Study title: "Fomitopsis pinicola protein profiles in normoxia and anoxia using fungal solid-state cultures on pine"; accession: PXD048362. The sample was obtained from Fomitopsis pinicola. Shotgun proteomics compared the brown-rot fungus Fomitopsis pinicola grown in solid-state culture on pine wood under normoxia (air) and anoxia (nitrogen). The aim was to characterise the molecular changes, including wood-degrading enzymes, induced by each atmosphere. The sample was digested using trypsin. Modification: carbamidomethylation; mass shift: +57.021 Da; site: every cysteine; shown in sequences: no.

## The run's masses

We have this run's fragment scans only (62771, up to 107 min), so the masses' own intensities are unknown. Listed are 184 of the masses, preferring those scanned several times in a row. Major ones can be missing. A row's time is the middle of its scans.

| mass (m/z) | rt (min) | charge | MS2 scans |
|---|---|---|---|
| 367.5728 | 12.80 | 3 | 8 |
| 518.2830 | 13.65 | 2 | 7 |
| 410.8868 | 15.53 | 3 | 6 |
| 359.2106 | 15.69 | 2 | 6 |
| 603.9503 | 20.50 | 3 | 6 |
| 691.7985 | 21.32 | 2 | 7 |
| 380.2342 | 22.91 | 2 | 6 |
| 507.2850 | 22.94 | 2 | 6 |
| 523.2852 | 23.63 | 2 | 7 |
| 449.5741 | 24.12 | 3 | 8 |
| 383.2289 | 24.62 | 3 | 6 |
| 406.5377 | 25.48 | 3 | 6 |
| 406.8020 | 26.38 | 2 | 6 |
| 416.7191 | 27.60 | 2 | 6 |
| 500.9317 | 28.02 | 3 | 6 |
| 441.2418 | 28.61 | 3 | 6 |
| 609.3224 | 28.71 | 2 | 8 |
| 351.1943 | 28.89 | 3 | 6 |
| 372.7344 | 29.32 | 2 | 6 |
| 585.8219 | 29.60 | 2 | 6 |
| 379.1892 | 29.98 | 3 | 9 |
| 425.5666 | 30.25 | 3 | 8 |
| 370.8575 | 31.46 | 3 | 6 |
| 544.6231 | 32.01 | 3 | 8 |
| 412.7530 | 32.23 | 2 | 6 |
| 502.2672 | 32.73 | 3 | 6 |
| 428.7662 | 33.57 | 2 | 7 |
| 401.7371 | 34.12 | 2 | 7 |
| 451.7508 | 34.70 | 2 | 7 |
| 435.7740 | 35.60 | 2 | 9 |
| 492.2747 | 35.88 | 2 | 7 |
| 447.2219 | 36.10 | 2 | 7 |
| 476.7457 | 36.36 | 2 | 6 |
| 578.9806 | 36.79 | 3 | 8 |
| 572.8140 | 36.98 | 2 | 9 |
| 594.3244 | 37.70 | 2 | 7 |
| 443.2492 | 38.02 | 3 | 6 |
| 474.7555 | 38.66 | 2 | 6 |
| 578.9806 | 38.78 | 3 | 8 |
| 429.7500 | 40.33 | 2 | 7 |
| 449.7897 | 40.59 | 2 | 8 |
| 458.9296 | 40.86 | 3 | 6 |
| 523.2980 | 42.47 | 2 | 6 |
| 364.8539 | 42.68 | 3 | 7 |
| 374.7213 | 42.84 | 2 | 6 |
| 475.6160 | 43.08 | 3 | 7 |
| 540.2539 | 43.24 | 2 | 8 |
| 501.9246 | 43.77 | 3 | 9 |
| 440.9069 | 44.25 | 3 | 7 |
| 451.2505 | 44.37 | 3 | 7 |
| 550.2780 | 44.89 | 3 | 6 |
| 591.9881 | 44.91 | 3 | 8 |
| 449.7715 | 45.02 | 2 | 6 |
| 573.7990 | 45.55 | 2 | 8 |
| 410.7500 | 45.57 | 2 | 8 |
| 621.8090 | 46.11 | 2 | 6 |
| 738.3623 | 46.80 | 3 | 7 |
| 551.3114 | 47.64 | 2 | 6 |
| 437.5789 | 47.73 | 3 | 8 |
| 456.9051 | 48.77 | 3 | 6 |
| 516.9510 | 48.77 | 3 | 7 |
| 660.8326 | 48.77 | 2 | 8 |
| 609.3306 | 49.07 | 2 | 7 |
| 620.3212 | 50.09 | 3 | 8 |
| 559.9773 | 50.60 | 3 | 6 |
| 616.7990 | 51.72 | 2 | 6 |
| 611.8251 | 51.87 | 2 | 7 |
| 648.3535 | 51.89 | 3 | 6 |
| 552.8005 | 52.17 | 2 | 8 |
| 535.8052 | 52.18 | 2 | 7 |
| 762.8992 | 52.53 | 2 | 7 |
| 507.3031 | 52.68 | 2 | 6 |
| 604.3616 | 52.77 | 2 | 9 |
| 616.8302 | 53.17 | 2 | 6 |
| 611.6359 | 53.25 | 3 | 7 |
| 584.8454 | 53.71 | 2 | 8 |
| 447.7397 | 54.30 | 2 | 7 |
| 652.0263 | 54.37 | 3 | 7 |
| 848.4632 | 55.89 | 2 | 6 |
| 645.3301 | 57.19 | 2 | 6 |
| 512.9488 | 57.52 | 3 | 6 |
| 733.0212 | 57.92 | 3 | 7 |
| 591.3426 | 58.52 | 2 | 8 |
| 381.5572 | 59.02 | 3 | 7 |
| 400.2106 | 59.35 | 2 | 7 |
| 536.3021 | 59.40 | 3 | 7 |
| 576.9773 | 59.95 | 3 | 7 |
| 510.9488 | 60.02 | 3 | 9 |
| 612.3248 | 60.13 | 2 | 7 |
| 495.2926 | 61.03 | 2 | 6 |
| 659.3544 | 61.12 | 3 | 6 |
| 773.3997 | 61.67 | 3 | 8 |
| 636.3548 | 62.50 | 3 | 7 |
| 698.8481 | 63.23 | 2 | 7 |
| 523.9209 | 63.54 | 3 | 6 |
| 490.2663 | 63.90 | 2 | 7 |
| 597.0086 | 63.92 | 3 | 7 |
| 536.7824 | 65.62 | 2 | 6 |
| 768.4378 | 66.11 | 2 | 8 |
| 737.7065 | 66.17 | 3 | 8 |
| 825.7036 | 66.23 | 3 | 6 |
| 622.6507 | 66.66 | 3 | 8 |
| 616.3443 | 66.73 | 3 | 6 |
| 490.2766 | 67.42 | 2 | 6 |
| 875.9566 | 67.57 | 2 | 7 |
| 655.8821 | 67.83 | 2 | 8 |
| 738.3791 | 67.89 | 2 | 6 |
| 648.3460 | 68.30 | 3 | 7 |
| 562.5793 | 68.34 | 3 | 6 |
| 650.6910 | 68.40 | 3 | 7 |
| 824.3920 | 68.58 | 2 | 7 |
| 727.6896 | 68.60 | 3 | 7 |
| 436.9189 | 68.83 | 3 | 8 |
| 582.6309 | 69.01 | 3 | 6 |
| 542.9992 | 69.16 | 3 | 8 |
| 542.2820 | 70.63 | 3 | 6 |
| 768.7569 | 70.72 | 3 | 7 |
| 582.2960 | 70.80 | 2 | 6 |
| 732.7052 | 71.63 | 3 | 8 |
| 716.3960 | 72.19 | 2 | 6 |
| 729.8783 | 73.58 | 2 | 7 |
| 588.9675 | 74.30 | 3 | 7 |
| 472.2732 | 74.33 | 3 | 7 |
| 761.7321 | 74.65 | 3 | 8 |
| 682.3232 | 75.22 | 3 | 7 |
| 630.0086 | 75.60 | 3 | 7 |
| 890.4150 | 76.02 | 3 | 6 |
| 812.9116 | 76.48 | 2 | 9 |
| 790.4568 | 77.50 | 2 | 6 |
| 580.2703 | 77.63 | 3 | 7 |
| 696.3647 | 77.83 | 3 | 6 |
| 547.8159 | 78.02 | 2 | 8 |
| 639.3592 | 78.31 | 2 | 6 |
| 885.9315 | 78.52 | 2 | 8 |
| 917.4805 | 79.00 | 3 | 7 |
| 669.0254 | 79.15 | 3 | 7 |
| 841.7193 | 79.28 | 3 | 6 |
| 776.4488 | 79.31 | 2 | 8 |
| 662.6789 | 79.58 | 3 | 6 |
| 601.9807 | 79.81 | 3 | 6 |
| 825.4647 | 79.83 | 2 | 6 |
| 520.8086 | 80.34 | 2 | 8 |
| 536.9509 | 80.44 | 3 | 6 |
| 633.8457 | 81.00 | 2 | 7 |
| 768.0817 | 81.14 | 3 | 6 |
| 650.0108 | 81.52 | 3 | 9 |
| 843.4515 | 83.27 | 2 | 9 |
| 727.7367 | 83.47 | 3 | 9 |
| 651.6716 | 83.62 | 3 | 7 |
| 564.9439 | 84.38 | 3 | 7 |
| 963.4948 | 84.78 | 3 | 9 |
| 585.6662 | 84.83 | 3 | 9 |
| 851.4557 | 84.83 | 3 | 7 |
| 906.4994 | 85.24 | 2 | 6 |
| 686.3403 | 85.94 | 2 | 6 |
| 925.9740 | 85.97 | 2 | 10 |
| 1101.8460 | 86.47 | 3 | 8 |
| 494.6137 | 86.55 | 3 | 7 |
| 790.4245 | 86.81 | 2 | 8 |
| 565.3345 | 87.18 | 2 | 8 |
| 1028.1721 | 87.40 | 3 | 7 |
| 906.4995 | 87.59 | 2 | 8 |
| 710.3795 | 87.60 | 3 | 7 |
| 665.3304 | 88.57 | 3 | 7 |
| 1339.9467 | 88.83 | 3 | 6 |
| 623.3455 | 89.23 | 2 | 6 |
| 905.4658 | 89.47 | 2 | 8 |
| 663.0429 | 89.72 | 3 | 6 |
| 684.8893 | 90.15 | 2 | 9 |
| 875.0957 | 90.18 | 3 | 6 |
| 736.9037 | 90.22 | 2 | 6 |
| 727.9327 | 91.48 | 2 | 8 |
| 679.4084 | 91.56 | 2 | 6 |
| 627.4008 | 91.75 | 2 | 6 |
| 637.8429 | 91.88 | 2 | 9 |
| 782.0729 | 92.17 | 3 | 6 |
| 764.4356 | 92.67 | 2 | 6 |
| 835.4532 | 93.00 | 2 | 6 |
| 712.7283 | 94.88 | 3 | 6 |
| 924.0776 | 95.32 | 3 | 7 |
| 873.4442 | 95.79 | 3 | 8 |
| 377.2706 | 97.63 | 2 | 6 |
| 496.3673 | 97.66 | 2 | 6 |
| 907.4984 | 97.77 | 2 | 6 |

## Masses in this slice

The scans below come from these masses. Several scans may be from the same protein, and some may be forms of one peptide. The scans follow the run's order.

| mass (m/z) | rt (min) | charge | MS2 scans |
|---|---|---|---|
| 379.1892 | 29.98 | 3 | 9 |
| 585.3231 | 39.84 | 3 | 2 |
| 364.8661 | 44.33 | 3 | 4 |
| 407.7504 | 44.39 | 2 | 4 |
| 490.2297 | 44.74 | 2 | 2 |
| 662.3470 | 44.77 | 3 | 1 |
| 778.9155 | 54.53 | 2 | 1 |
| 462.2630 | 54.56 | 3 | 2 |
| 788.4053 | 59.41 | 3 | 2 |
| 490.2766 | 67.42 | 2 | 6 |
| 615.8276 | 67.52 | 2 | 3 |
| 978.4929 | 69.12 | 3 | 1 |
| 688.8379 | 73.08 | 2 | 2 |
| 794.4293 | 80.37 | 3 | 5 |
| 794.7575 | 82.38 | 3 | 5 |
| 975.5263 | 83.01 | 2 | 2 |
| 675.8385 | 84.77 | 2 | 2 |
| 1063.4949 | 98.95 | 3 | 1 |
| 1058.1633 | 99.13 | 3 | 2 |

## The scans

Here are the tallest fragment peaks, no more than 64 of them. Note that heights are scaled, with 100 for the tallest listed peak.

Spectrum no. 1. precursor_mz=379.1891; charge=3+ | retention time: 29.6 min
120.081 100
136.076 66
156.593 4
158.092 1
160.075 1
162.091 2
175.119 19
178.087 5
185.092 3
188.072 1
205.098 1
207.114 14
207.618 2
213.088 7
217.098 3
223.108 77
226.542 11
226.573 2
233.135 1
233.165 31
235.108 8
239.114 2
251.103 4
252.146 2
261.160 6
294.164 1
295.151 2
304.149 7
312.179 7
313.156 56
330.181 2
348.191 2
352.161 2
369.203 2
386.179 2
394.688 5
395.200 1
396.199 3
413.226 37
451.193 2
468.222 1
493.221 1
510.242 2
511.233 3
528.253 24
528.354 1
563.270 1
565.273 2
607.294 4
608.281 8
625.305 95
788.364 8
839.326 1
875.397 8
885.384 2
Assignments:
* 175.119 = y1
* 312.179 = y2
* 156.593 = y2^2+
* 413.226 = y3
* 207.114 = y3^2+
* 528.253 = y4
* 625.305 = y5
* 313.156 = y5^2+
* 788.364 = y6
* 394.688 = y6^2+
* 875.397 = y7
* 261.160 = b2
* 348.191 = b3
* 158.092 = y1-NH3
* 295.151 = y2-NH3
* 396.199 = y3-NH3
* 510.242 = y4-H2O
* 607.294 = y5-H2O
* 608.281 = y5-NH3
* 304.149 = y5-H2O^2+
* 386.179 = y6-NH3^2+
* 330.181 = b3-H2O
* 233.165 = a2
* 185.092 = internal-PD-CO
* 213.088 = internal-PD
* 217.098 = internal-FS-H2O
* 223.108 = internal-SY-CO
* 235.108 = internal-FS
* 239.114 = internal-TH
* 251.103 = internal-SY
* 451.193 = internal-PDTH
* 120.081 = imm(F)
* 136.076 = imm(Y)
* 207.618 = y3^2+ isotope
Top candidate: LFSYPDTHR
Confidence in the match: 0.99
Protein: Catalase (FOMPIDRAFT_1147363, S8E811, Fomitopsis schrenkii)

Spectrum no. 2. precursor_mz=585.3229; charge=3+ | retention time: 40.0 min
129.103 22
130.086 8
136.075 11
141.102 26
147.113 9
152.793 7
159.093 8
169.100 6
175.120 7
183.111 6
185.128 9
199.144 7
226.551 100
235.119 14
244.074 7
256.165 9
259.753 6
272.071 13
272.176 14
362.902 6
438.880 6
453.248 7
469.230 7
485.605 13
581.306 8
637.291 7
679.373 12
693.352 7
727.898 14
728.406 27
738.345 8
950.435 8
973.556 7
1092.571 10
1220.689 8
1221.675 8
Assignments:
* 147.113 = y1
* 1092.571 = y9
* 1220.689 = y10
* 679.373 = y11^2+
* 453.248 = y11^3+
* 727.898 = y12^2+
* 485.605 = y12^3+
* 129.103 = y1-H2O
* 130.086 = y1-NH3
* 272.176 = a2
* 136.075 = imm(Y)
* 159.093 = imm(W)
Top candidate: IWPHKDYPLRPFGK
Confidence in the match: 0.90
Protein: Catalase (FOMPIDRAFT_1147363, S8E811, Fomitopsis schrenkii)

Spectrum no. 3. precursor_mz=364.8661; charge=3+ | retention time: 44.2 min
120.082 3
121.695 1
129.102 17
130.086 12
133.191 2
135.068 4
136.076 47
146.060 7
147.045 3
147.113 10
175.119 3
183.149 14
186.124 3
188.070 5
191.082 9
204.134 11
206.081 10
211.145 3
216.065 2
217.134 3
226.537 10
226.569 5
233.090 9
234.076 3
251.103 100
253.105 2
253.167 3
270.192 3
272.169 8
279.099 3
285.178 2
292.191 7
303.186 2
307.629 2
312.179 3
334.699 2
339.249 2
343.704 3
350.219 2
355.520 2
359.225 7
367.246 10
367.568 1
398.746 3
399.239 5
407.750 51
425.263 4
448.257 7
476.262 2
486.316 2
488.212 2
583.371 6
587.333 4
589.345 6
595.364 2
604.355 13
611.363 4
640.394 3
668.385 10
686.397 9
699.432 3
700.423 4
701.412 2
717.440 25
Assignments:
* 147.113 = y1
* 204.134 = y2
* 448.257 = y4
* 604.355 = y5
* 717.440 = y6
* 359.225 = y6^2+
* 407.750 = y7^2+
* 272.169 = y7^3+
* 279.099 = b2
* 129.102 = y1-H2O
* 130.086 = y1-NH3
* 186.124 = y2-H2O
* 587.333 = y5-NH3
* 399.239 = y7-NH3^2+
* 251.103 = a2
* 183.149 = internal-PL-CO
* 211.145 = internal-PL
* 270.192 = internal-LR
* 367.246 = internal-PLR
* 611.363 = internal-PLRPF
* 668.385 = internal-PLRPFG
* 120.082 = imm(F)
* 136.076 = imm(Y)
Top candidate: DYPLRPFGK
Confidence in the match: 0.99
Protein: Catalase (FOMPIDRAFT_1147363, S8E811, Fomitopsis schrenkii)

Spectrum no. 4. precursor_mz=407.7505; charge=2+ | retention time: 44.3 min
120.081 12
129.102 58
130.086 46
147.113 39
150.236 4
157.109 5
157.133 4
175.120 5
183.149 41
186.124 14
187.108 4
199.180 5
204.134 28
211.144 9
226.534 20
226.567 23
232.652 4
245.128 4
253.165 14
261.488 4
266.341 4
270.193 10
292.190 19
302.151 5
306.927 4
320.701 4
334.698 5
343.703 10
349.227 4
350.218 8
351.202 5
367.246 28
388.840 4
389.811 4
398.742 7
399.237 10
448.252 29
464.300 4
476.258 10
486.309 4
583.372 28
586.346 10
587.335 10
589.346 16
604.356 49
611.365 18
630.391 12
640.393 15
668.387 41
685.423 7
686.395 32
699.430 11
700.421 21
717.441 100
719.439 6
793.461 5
Against scan 3, the neutral mass is about 278.09 Da lighter. Shared peaks include scan 3's y1, y2, y4, y5 and y6.
Assignments:
* 147.113 = y1
* 204.134 = y2
* 351.202 = y3
* 448.252 = y4
* 604.356 = y5
* 717.441 = y6
* 211.144 = b2
* 367.246 = b3
* 464.300 = b4
* 232.652 = b4^2+
* 611.365 = b5
* 668.387 = b6
* 334.698 = b6^2+
* 129.102 = y1-H2O
* 130.086 = y1-NH3
* 186.124 = y2-H2O
* 187.108 = y2-NH3
* 587.335 = y5-NH3
* 350.218 = b3-NH3
* 183.149 = a2
* 583.372 = a5
* 640.393 = a6
* 398.742 = p-H2O^2+
* 399.237 = p-NH3^2+
* 245.128 = internal-PF
* 270.193 = internal-LR
* 302.151 = internal-PFG
* 120.081 = imm(F)
Top candidate: PLRPFGK
Confidence in the match: 0.99
Protein: Catalase (FOMPIDRAFT_1147363, S8E811, Fomitopsis schrenkii)

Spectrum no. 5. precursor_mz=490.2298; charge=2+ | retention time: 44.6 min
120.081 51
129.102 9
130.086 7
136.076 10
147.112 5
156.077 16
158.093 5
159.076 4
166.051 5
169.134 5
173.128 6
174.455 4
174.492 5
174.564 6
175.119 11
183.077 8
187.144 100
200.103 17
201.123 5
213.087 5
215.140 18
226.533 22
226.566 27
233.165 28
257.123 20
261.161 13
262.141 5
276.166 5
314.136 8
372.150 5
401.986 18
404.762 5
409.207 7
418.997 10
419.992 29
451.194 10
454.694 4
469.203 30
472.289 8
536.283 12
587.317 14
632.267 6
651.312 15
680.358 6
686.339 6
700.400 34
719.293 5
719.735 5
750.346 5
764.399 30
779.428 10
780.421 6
Compared with scan 1, this peptide measures about 156.10 Da lighter. Recurring here: that scan's b2. Shifted by that mass: that scan's y2 to 156.077 (y1 here), y3 to 257.123 (y2 here), y4 to 372.150 (y3 here), y5 to 469.203 (y4 here), y6 to 632.267 (y5 here).
Assignments:
* 156.077 = y1
* 257.123 = y2
* 372.150 = y3
* 469.203 = y4
* 632.267 = y5
* 719.293 = y6
* 261.161 = b2
* 451.194 = y4-H2O
* 233.165 = a2
* 314.136 = internal-PDT
* 120.081 = imm(F)
* 136.076 = imm(Y)
Top candidate: LFSYPDTH
Confidence in the match: 0.99
Protein: Catalase (FOMPIDRAFT_1147363, S8E811, Fomitopsis schrenkii)

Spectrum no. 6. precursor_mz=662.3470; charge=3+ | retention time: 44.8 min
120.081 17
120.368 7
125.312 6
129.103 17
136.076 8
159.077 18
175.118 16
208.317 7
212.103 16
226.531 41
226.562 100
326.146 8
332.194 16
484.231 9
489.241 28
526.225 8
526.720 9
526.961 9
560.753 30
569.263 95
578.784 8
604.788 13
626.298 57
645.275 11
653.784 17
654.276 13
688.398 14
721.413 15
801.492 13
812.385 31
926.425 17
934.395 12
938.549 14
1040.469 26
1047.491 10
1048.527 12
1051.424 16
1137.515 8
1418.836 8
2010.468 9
Assignments:
* 332.194 = y4
* 688.398 = y7
* 801.492 = y8
* 938.549 = y9
* 721.413 = y13^2+
* 934.395 = b8
* 1047.491 = b9
* 129.103 = y1-H2O
* 120.081 = imm(F)
* 136.076 = imm(Y)
Top candidate: DGSFHYVQIHLIKDGGAK
Confidence in the match: 0.90
Protein: Catalase (FOMPIDRAFT_1147363, S8E811, Fomitopsis schrenkii)

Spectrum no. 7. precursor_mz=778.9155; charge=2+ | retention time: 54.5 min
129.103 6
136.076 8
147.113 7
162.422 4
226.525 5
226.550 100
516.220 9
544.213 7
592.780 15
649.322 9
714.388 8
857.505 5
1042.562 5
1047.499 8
Assignments:
* 147.113 = y1
* 544.213 = b5
* 1047.499 = b9
* 592.780 = b10^2+
* 649.322 = b11^2+
* 129.103 = y1-H2O
* 516.220 = a5
* 136.076 = imm(Y)
Top candidate: DGSFHYVQIHLIK
Confidence in the match: 0.90
Protein: Catalase (FOMPIDRAFT_1147363, S8E811, Fomitopsis schrenkii)

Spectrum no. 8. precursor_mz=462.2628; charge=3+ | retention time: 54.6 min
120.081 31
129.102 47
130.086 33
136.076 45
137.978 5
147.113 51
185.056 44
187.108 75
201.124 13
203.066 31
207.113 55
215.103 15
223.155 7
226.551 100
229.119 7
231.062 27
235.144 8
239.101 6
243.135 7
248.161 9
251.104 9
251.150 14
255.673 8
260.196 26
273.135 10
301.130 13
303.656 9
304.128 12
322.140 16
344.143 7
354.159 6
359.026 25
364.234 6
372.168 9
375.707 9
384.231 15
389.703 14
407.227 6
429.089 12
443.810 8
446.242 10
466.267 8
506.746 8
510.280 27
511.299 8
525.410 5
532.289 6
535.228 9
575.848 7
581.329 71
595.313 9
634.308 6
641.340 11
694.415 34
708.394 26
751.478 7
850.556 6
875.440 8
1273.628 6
Relative to scan 7, the neutral mass is about 172.05 Da lighter. Shared peaks include that scan's y1. Shifted by that mass, divided by the ion's charge: that scan's b5 to 372.168 (b3 here), b9 to 875.440 (b7 here), b10^2+ to 506.746 (b8^2+ here).
Assignments:
* 147.113 = y1
* 260.196 = y2
* 255.673 = y4^2+
* 751.478 = y6
* 850.556 = y7
* 575.848 = y9^2+
* 384.231 = y9^3+
* 372.168 = b3
* 535.228 = b4
* 634.308 = b5
* 875.440 = b7
* 506.746 = b8^2+
* 129.102 = y1-H2O
* 130.086 = y1-NH3
* 354.159 = b3-H2O
* 207.113 = a2
* 364.234 = internal-IHL
* 120.081 = imm(F)
* 136.076 = imm(Y)
Top candidate: SFHYVQIHLIK
Confidence in the match: 0.99
Protein: Catalase (FOMPIDRAFT_1147363, S8E811, Fomitopsis schrenkii)

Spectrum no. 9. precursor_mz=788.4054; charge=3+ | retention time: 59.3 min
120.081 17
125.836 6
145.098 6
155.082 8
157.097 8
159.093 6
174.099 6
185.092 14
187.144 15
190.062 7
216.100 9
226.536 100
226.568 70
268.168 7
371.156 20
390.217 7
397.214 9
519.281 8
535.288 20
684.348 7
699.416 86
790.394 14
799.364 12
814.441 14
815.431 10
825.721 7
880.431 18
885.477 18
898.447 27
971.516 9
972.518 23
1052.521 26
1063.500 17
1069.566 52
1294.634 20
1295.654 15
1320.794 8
Assignments:
* 390.217 = y3
* 699.416 = y6
* 814.441 = y7
* 885.477 = y8
* 972.518 = y9
* 1069.566 = y10
* 535.288 = y10^2+
* 799.364 = b8
* 898.447 = b9
* 1052.521 = b11
* 1294.634 = b13
* 880.431 = b9-H2O
* 155.082 = internal-PG
* 157.097 = internal-SP-CO
* 185.092 = internal-SP
* 216.100 = internal-QS
* 268.168 = internal-PGI
* 371.156 = internal-PSAD
* 120.081 = imm(F)
Top candidate: AAFSPSHTVPGIEPSADPVLQSR
Confidence in the match: 0.90
Protein: Catalase (FOMPIDRAFT_1147363, S8E811, Fomitopsis schrenkii)

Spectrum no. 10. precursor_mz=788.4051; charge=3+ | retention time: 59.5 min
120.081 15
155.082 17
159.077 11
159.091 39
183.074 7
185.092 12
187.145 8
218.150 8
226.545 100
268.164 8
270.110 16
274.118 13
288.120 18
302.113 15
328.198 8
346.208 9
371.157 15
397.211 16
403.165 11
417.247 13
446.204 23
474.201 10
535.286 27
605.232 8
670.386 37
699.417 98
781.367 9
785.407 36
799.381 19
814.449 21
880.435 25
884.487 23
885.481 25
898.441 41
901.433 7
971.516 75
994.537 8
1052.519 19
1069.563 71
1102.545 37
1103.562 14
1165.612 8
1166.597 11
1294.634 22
Same precursor as scan 9 and at about the same time. Shared peaks include that scan's b9, b11, b13, y6, y7, y8, y10 and y10^2+.
Assignments:
* 699.417 = y6
* 814.449 = y7
* 885.481 = y8
* 1069.563 = y10
* 535.286 = y10^2+
* 799.381 = b8
* 898.441 = b9
* 1052.519 = b11
* 1165.612 = b12
* 1294.634 = b13
* 1102.545 = y21-NH3^2+
* 781.367 = b8-H2O
* 880.435 = b9-H2O
* 155.082 = internal-PG
* 159.077 = internal-SA
* 185.092 = internal-SP
* 268.164 = internal-PGI
* 371.157 = internal-PSAD
* 397.211 = internal-PGIE
* 120.081 = imm(F)
Top candidate: AAFSPSHTVPGIEPSADPVLQSR
Confidence in the match: 0.90
Protein: Catalase (FOMPIDRAFT_1147363, S8E811, Fomitopsis schrenkii)

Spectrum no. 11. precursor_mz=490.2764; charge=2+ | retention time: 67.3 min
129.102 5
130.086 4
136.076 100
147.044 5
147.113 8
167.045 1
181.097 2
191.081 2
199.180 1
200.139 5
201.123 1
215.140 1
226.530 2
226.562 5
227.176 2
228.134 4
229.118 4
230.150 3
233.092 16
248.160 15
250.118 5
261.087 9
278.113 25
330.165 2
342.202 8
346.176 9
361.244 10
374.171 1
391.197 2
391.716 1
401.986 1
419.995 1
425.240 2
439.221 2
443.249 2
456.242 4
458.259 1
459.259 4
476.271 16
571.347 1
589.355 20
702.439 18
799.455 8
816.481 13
Assignments:
* 147.113 = y1
* 248.160 = y2
* 361.244 = y3
* 476.271 = y4
* 589.355 = y5
* 702.439 = y6
* 816.481 = y7
* 278.113 = b2
* 391.197 = b3
* 129.102 = y1-H2O
* 130.086 = y1-NH3
* 230.150 = y2-H2O
* 458.259 = y4-H2O
* 571.347 = y5-H2O
* 799.455 = y7-NH3
* 261.087 = b2-NH3
* 374.171 = b3-NH3
* 250.118 = a2
* 199.180 = internal-IL-CO
* 200.139 = internal-NI-CO
* 201.123 = internal-LD-CO
* 215.140 = internal-LT
* 227.176 = internal-IL
* 228.134 = internal-NI
* 229.118 = internal-LD
* 330.165 = internal-DLT
* 342.202 = internal-ILD
* 443.249 = internal-LDLT
* 456.242 = internal-NILD
* 136.076 = imm(Y)
Top candidate: YNILDLTK
Confidence in the match: 0.98
Protein: Catalase (FOMPIDRAFT_1147363, S8E811, Fomitopsis schrenkii)

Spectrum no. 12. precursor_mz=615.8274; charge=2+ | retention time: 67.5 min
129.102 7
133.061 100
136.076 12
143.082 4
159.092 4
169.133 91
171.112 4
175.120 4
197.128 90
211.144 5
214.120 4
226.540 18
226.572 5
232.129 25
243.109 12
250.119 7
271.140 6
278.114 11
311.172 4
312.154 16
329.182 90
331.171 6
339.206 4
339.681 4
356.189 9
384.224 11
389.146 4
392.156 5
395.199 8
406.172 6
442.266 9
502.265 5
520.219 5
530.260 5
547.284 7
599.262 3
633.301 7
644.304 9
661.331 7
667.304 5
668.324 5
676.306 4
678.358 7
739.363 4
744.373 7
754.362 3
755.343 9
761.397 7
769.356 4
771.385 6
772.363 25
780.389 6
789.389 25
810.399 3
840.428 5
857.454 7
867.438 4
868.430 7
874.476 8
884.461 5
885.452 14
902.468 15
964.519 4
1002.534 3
Assignments:
* 133.061 = y1
* 232.129 = y2
* 329.182 = y3
* 442.266 = y4
* 171.112 = b2
* 384.224 = b4
* 547.284 = b5
* 661.331 = b6
* 789.389 = b7
* 902.468 = b8
* 214.120 = y2-H2O
* 311.172 = y3-H2O
* 312.154 = y3-NH3
* 530.260 = b5-NH3
* 644.304 = b6-NH3
* 771.385 = b7-H2O
* 772.363 = b7-NH3
* 884.461 = b8-H2O
* 885.452 = b8-NH3
* 761.397 = a7
* 874.476 = a8
* 169.133 = internal-PV-CO
* 197.128 = internal-PV
* 211.144 = internal-LP
* 243.109 = internal-NQ
* 250.119 = internal-NY-CO
* 271.140 = internal-GVN
* 278.114 = internal-NY
* 392.156 = internal-NYN
* 406.172 = internal-YNQ
* 136.076 = imm(Y)
Top candidate: LGVNYNQLPVN
Confidence in the match: 0.99
Protein: Catalase (FOMPIDRAFT_1147363, S8E811, Fomitopsis schrenkii)

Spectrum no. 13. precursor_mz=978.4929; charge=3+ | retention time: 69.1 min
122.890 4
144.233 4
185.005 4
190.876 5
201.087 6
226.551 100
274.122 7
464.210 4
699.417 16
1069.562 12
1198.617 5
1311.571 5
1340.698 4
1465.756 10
Assignments:
* 699.417 = y6
* 1069.562 = y10
* 1198.617 = y11
* 1465.756 = y14
* 201.087 = b2
Top candidate: AEIEQAAFSPSHTVPGIEPSADPVLQSR
Confidence in the match: 0.60
Protein: Catalase (FOMPIDRAFT_1147363, S8E811, Fomitopsis schrenkii), if the peptide is right

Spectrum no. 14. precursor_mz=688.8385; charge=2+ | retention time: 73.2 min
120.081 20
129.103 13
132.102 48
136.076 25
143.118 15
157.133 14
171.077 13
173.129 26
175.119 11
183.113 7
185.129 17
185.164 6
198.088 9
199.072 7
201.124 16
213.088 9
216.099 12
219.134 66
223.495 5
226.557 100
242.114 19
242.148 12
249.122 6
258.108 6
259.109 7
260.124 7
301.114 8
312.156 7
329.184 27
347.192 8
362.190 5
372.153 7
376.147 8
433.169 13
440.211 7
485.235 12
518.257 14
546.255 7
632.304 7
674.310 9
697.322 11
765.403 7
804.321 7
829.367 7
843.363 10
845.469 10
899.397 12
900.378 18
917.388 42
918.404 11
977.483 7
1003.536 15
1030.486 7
Assignments:
* 132.102 = y1
* 219.134 = y2
* 347.192 = y3
* 185.129 = b2
* 242.148 = b3
* 485.235 = b5
* 697.322 = b7
* 917.388 = b9
* 1030.486 = b10
* 201.124 = y2-H2O
* 329.184 = y3-H2O
* 843.363 = b8-NH3
* 899.397 = b9-H2O
* 900.378 = b9-NH3
* 157.133 = a2
* 198.088 = internal-QS-H2O
* 213.088 = internal-PD
* 216.099 = internal-QS
* 258.108 = internal-AGE
* 301.114 = internal-GEN
* 372.153 = internal-AGEN
* 376.147 = internal-PDY
* 433.169 = internal-PDYG
* 546.255 = internal-PDYGI
* 674.310 = internal-PDYGIQ
* 136.076 = imm(Y)
Top candidate: LAGENPDYGIQSL
Confidence in the match: 0.99
Protein: Catalase (FOMPIDRAFT_1147363, S8E811, Fomitopsis schrenkii)

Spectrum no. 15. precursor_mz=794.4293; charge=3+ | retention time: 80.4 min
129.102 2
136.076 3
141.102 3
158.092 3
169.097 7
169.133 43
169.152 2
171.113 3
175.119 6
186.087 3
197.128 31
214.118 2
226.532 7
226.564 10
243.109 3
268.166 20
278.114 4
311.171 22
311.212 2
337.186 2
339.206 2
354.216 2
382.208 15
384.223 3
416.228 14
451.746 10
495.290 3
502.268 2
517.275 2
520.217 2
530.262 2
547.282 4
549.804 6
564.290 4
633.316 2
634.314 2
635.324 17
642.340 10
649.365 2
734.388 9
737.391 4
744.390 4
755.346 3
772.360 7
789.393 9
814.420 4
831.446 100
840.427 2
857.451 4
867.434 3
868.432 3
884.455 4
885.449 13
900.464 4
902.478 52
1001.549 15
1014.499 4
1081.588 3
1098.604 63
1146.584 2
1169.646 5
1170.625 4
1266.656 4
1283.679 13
Compared with scan 12, the neutral mass is about 1150.63 Da heavier. Shared peaks include scan 12's b2, b4, b5, b7 and b8.
Assignments:
* 175.119 = y1
* 564.290 = y4
* 635.324 = y5
* 734.388 = y6
* 831.446 = y7
* 416.228 = y7^2+
* 451.746 = y8^2+
* 1001.549 = y9
* 549.804 = y10^2+
* 1169.646 = y11
* 642.340 = y12^2+
* 171.113 = b2
* 384.223 = b4
* 547.282 = b5
* 789.393 = b7
* 902.478 = b8
* 1098.604 = b10
* 1283.679 = b12
* 158.092 = y1-NH3
* 814.420 = y7-NH3
* 530.262 = b5-NH3
* 772.360 = b7-NH3
* 884.455 = b8-H2O
* 885.449 = b8-NH3
* 1081.588 = b10-NH3
* 1266.656 = b12-NH3
* 141.102 = internal-AP-CO
* 169.097 = internal-AP
* 169.133 = internal-PV-CO
* 186.087 = internal-NA
* 197.128 = internal-PV
* 214.118 = internal-VN
* 243.109 = internal-NQ
* 268.166 = internal-APV
* 278.114 = internal-NY
* 311.171 = internal-PVN
* 382.208 = internal-PVNA
* 520.217 = internal-NYNQ
* 136.076 = imm(Y)
Top candidate: LGVNYNQLPVNAPVAPVANFQR
Confidence in the match: 0.99
Protein: Catalase (FOMPIDRAFT_1147363, S8E811, Fomitopsis schrenkii)

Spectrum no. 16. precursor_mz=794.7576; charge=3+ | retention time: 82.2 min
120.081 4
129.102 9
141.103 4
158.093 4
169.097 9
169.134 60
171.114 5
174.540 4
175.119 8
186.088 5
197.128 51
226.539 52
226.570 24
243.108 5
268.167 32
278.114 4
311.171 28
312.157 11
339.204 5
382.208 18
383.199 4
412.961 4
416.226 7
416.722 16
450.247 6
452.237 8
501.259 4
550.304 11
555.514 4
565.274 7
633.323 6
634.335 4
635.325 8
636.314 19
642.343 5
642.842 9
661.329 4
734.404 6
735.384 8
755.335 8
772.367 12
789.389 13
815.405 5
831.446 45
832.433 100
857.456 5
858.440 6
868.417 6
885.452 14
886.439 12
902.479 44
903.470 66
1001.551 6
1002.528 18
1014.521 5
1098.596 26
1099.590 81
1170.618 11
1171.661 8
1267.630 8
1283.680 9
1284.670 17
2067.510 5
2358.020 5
Compared with scan 15, the neutral mass is about 0.98 Da heavier. The peaks in common include that scan's b2, b7, b8, b10, b12 and y1. Shifted by that mass, divided by the ion's charge: scan 15's y4 to 565.274, y5 to 636.314, y6 to 735.384, y7 to 832.433, y7^2+ to 416.722.
Assignments:
* 175.119 = y1
* 450.247 = y3
* 565.274 = y4
* 636.314 = y5
* 735.384 = y6
* 832.433 = y7
* 416.722 = y7^2+
* 903.470 = y8
* 452.237 = y8^2+
* 1002.528 = y9
* 1099.590 = y10
* 550.304 = y10^2+
* 1170.618 = y11
* 1284.670 = y12
* 642.842 = y12^2+
* 171.114 = b2
* 661.329 = b6
* 789.389 = b7
* 902.479 = b8
* 1098.596 = b10
* 1283.680 = b12
* 158.093 = y1-NH3
* 815.405 = y7-NH3
* 886.439 = y8-NH3
* 1267.630 = y12-NH3
* 634.335 = y12-NH3^2+
* 772.367 = b7-NH3
* 885.452 = b8-NH3
* 141.103 = internal-AP-CO
* 169.097 = internal-AP
* 169.134 = internal-PV-CO
* 186.088 = internal-NA
* 197.128 = internal-PV
* 243.108 = internal-NQ
* 268.167 = internal-APV
* 278.114 = internal-NY
* 311.171 = internal-PVN
* 339.204 = internal-QLP
* 382.208 = internal-PVNA
* 120.081 = imm(F)
Top candidate: LGVNYNQLPVNAPVAPVAN[Deamidated]FQR
Confidence in the match: 0.95
Protein: Catalase (FOMPIDRAFT_1147363, S8E811, Fomitopsis schrenkii)

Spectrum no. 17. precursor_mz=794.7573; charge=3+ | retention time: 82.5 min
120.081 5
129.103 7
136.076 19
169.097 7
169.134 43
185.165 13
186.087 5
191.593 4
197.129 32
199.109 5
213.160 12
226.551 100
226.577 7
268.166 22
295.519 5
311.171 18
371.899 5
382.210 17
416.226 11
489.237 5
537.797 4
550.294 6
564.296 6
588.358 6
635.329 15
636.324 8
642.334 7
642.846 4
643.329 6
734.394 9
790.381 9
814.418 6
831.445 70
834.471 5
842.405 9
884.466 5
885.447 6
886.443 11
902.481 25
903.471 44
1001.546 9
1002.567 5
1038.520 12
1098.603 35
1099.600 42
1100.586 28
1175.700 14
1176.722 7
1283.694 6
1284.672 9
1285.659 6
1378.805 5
Assignments:
* 564.296 = y4
* 635.329 = y5
* 734.394 = y6
* 831.445 = y7
* 416.226 = y7^2+
* 902.481 = y8
* 1001.546 = y9
* 1098.603 = y10
* 1283.694 = y12
* 642.334 = y12^2+
* 790.381 = b7
* 903.471 = b8
* 1284.672 = b12
* 814.418 = y7-NH3
* 885.447 = b8-H2O
* 886.443 = b8-NH3
* 268.166 = internal-APV
* 311.171 = internal-PVN
* 382.210 = internal-PVNA
* 120.081 = imm(F)
* 136.076 = imm(Y)
* 1099.600 = y10 isotope
Top candidate: LGVNYN[Deamidated]QLPVNAPVAPVANFQR
Confidence in the match: 0.35
Other candidates: LGVN[Deamidated]YNQLPVNAPVAPVANFQR, probability 0.30; LGVNYNQ[Deamidated]LPVNAPVAPVANFQR, probability 0.20
Protein: Catalase (FOMPIDRAFT_1147363, S8E811, Fomitopsis schrenkii)

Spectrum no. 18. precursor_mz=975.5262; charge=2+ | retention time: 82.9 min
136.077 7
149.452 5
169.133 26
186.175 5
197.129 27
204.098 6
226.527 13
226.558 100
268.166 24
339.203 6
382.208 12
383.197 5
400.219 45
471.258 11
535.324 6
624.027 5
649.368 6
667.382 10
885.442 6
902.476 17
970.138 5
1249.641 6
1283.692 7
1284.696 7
Against scan 15, this peptide measures about 431.23 Da lighter. The peaks in common include that scan's b8 and b12. Shifted by that mass: that scan's y5 to 204.098 (y2 here), y7 to 400.219 (y4 here).
Assignments:
* 204.098 = y2
* 400.219 = y4
* 471.258 = y5
* 667.382 = y7
* 902.476 = b8
* 1283.692 = b12
* 382.208 = y4-H2O
* 383.197 = y4-NH3
* 885.442 = b8-NH3
* 268.166 = internal-APV
* 339.203 = internal-QLP
* 535.324 = internal-PVAPVA
* 136.077 = imm(Y)
* 1284.696 = b12 isotope
Top candidate: LGVNYNQLPVNAPVAPVAN
Confidence in the match: 0.90
Protein: Catalase (FOMPIDRAFT_1147363, S8E811, Fomitopsis schrenkii)

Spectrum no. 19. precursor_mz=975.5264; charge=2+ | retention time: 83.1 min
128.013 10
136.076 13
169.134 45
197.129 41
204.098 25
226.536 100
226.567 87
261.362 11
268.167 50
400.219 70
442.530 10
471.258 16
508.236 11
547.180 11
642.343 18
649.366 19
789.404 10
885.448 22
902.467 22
The same precursor as scan 18 and at about the same time. Shared peaks include that scan's b8, y2, y4 and y5.
Assignments:
* 204.098 = y2
* 400.219 = y4
* 471.258 = y5
* 789.404 = b7
* 902.467 = b8
* 885.448 = b8-NH3
* 268.167 = internal-APV
* 136.076 = imm(Y)
Top candidate: LGVNYNQLPVNAPVAPVAN
Confidence in the match: 0.90
Protein: Catalase (FOMPIDRAFT_1147363, S8E811, Fomitopsis schrenkii)

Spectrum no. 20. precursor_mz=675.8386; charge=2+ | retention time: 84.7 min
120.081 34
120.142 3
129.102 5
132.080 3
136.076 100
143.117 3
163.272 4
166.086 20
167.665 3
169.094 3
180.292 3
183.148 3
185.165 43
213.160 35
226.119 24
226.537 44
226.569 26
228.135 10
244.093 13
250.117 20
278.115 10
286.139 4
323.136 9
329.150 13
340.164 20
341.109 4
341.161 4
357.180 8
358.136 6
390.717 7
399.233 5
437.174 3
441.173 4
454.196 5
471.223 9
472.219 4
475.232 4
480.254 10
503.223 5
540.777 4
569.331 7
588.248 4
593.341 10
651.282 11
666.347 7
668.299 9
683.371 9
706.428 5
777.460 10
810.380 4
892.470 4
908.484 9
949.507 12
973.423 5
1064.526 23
Assignments:
* 166.086 = y1
* 329.150 = y2
* 668.299 = y5
* 213.160 = b2
* 569.331 = b5
* 683.371 = b6
* 908.484 = b8
* 651.282 = y5-NH3
* 666.347 = b6-NH3
* 185.165 = a2
* 226.119 = internal-PQ
* 228.135 = internal-LN
* 244.093 = internal-NE
* 250.117 = internal-NY-CO
* 278.115 = internal-NY
* 340.164 = internal-NPQ
* 358.136 = internal-NEN
* 471.223 = internal-LNEN
* 503.223 = internal-PQNY
* 120.081 = imm(F)
* 136.076 = imm(Y)
Top candidate: LVLNENPQNYF
Confidence in the match: 0.99
Protein: Catalase (FOMPIDRAFT_1147363, S8E811, Fomitopsis schrenkii)

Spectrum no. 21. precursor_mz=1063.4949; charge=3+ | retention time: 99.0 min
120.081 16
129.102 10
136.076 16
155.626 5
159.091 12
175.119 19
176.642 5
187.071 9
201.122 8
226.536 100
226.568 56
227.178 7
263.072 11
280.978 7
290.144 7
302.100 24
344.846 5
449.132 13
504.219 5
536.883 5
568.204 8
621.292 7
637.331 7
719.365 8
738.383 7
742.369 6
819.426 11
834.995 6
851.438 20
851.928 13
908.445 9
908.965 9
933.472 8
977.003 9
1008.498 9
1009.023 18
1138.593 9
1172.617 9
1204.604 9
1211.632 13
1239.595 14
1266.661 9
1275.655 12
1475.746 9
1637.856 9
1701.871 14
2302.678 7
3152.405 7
Assignments:
* 175.119 = y1
* 290.144 = y2
* 637.331 = y5
* 1138.593 = y9
* 1275.655 = y10
* 1475.746 = y12
* 738.383 = y12^2+
* 1701.871 = y14
* 851.438 = y14^2+
* 908.445 = y15^2+
* 1008.498 = y17^2+
* 187.071 = b2
* 302.100 = b3
* 449.132 = b4
* 1637.856 = y14-CH4SO
* 120.081 = imm(F)
* 136.076 = imm(Y)
* 159.091 = imm(W)
Top candidate: DADM[Oxidation]FWDYLSLNPESIHQIM[Oxidation]ILFSDR
Confidence in the match: 0.90
Protein: Catalase (FOMPIDRAFT_1147363, S8E811, Fomitopsis schrenkii)

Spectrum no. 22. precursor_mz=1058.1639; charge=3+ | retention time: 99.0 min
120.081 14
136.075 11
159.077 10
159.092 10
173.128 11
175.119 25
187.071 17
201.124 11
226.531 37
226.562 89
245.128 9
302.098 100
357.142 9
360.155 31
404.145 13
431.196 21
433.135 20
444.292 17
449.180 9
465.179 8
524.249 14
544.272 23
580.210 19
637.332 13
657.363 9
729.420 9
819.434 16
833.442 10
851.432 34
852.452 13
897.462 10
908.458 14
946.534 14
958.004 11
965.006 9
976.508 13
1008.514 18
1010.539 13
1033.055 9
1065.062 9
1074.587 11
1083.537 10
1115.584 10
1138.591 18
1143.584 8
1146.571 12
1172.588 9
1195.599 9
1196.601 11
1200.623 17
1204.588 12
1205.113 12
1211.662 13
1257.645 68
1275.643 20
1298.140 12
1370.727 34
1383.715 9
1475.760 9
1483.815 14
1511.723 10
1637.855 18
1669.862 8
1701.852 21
Against scan 21, the neutral mass is about 15.99 Da lighter. Shared peaks include scan 21's y5, y9, y10, y12, y14, y14^2+, y15^2+ and y17^2+. Moved by the same mass: scan 21's b4 to 433.135.
Assignments:
* 175.119 = y1
* 524.249 = y4
* 637.332 = y5
* 897.462 = y7
* 1010.539 = y8
* 1138.591 = y9
* 1275.643 = y10
* 1475.760 = y12
* 1701.852 = y14
* 851.432 = y14^2+
* 908.458 = y15^2+
* 965.006 = y16^2+
* 1008.514 = y17^2+
* 1065.062 = y18^2+
* 1146.571 = y19^2+
* 187.071 = b2
* 302.098 = b3
* 433.135 = b4
* 580.210 = b5
* 360.155 = y3-NH3
* 946.534 = y8-CH4SO
* 1074.587 = y9-CH4SO
* 1257.645 = y10-H2O
* 1370.727 = y11-H2O
* 1637.855 = y14-CH4SO
* 819.434 = y14-CH4SO^2+
* 976.508 = y17-CH4SO^2+
* 1033.055 = y18-CH4SO^2+
* 1195.599 = y20-NH3^2+
* 159.077 = a2
* 173.128 = internal-LS-CO
* 201.124 = internal-LS
* 449.180 = internal-FWD
* 465.179 = internal-WDY
* 120.081 = imm(F)
* 136.075 = imm(Y)
* 159.092 = imm(W)
Top candidate: DADMFWDYLSLNPESIHQIM[Oxidation]ILFSDR
Confidence in the match: 0.99
Protein: Catalase (FOMPIDRAFT_1147363, S8E811, Fomitopsis schrenkii)

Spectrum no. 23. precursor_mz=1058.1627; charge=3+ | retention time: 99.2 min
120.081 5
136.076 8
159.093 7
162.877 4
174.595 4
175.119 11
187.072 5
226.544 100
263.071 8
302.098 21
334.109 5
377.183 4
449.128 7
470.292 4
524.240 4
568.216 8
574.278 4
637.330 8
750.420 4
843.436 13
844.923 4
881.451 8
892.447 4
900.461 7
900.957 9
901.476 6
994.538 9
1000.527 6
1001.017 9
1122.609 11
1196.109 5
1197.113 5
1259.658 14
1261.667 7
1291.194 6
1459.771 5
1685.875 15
Same precursor as scan 22 and at about the same time. A modification may sit on another residue here, which would move the fragments between the two sites. Recurring here: that scan's b2, b3, y1, y4 and y5.
Assignments:
* 175.119 = y1
* 377.183 = y3
* 524.240 = y4
* 637.330 = y5
* 750.420 = y6
* 881.451 = y7
* 994.538 = y8
* 1122.609 = y9
* 1259.658 = y10
* 1459.771 = y12
* 1685.875 = y14
* 843.436 = y14^2+
* 900.461 = y15^2+
* 1000.527 = y17^2+
* 1196.109 = y20^2+
* 187.072 = b2
* 302.098 = b3
* 449.128 = b4
* 263.071 = internal-DM[Oxidation]
* 334.109 = internal-ADM[Oxidation]
* 120.081 = imm(F)
* 136.076 = imm(Y)
* 159.093 = imm(W)
* 900.957 = y15^2+ isotope
Top candidate: DADM[Oxidation]FWDYLSLNPESIHQIMILFSDR
Confidence in the match: 0.99
Protein: Catalase (FOMPIDRAFT_1147363, S8E811, Fomitopsis schrenkii)

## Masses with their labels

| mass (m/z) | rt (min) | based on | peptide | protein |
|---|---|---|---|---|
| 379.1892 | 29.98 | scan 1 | LFSYPDTHR | Catalase (S8E811) |
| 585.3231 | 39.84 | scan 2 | IWPHKDYPLRPFGK | Catalase (S8E811) |
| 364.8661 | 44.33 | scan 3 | DYPLRPFGK | Catalase (S8E811) |
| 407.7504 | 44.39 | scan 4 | PLRPFGK | Catalase (S8E811) |
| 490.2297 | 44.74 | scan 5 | LFSYPDTH | Catalase (S8E811) |
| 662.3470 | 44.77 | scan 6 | DGSFHYVQIHLIKDGGAK | Catalase (S8E811) |
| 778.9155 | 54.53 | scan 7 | DGSFHYVQIHLIK | Catalase (S8E811) |
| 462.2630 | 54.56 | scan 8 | SFHYVQIHLIK | Catalase (S8E811) |
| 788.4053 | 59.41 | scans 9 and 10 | AAFSPSHTVPGIEPSADPVLQSR | Catalase (S8E811) |
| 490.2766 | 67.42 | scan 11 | YNILDLTK | Catalase (S8E811) |
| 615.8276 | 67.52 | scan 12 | LGVNYNQLPVN | Catalase (S8E811) |
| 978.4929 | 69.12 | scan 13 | AEIEQAAFSPSHTVPGIEPSADPVLQSR (uncertain) | Catalase (S8E811), if the peptide is right |
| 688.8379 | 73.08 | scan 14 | LAGENPDYGIQSL | Catalase (S8E811) |
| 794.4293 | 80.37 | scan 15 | LGVNYNQLPVNAPVAPVANFQR | Catalase (S8E811) |
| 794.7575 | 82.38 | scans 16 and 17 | LGVNYNQLPVNAPVAPVAN[Deamidated]FQR | Catalase (S8E811) |
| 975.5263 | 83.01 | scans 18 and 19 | LGVNYNQLPVNAPVAPVAN | Catalase (S8E811) |
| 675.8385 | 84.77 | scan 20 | LVLNENPQNYF | Catalase (S8E811) |
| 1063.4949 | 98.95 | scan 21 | DADM[Oxidation]FWDYLSLNPESIHQIM[Oxidation]ILFSDR | Catalase (S8E811) |
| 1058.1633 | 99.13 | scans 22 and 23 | DADMFWDYLSLNPESIHQIM[Oxidation]ILFSDR | Catalase (S8E811) |

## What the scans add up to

- Scans 1, 2, 3, 4, 5, 6, 7, 8, 9, 10, 11, 12, 14, 15, 16, 17, 18, 19, 20, 21, 22 and 23: 16 peptides of Catalase (FOMPIDRAFT_1147363, S8E811, Fomitopsis schrenkii). These scans cover residues 166-191, 214-231, 241-253, 282-314, 320-351 and 354-375 of its 512 residues. Scan 13 may belong here too.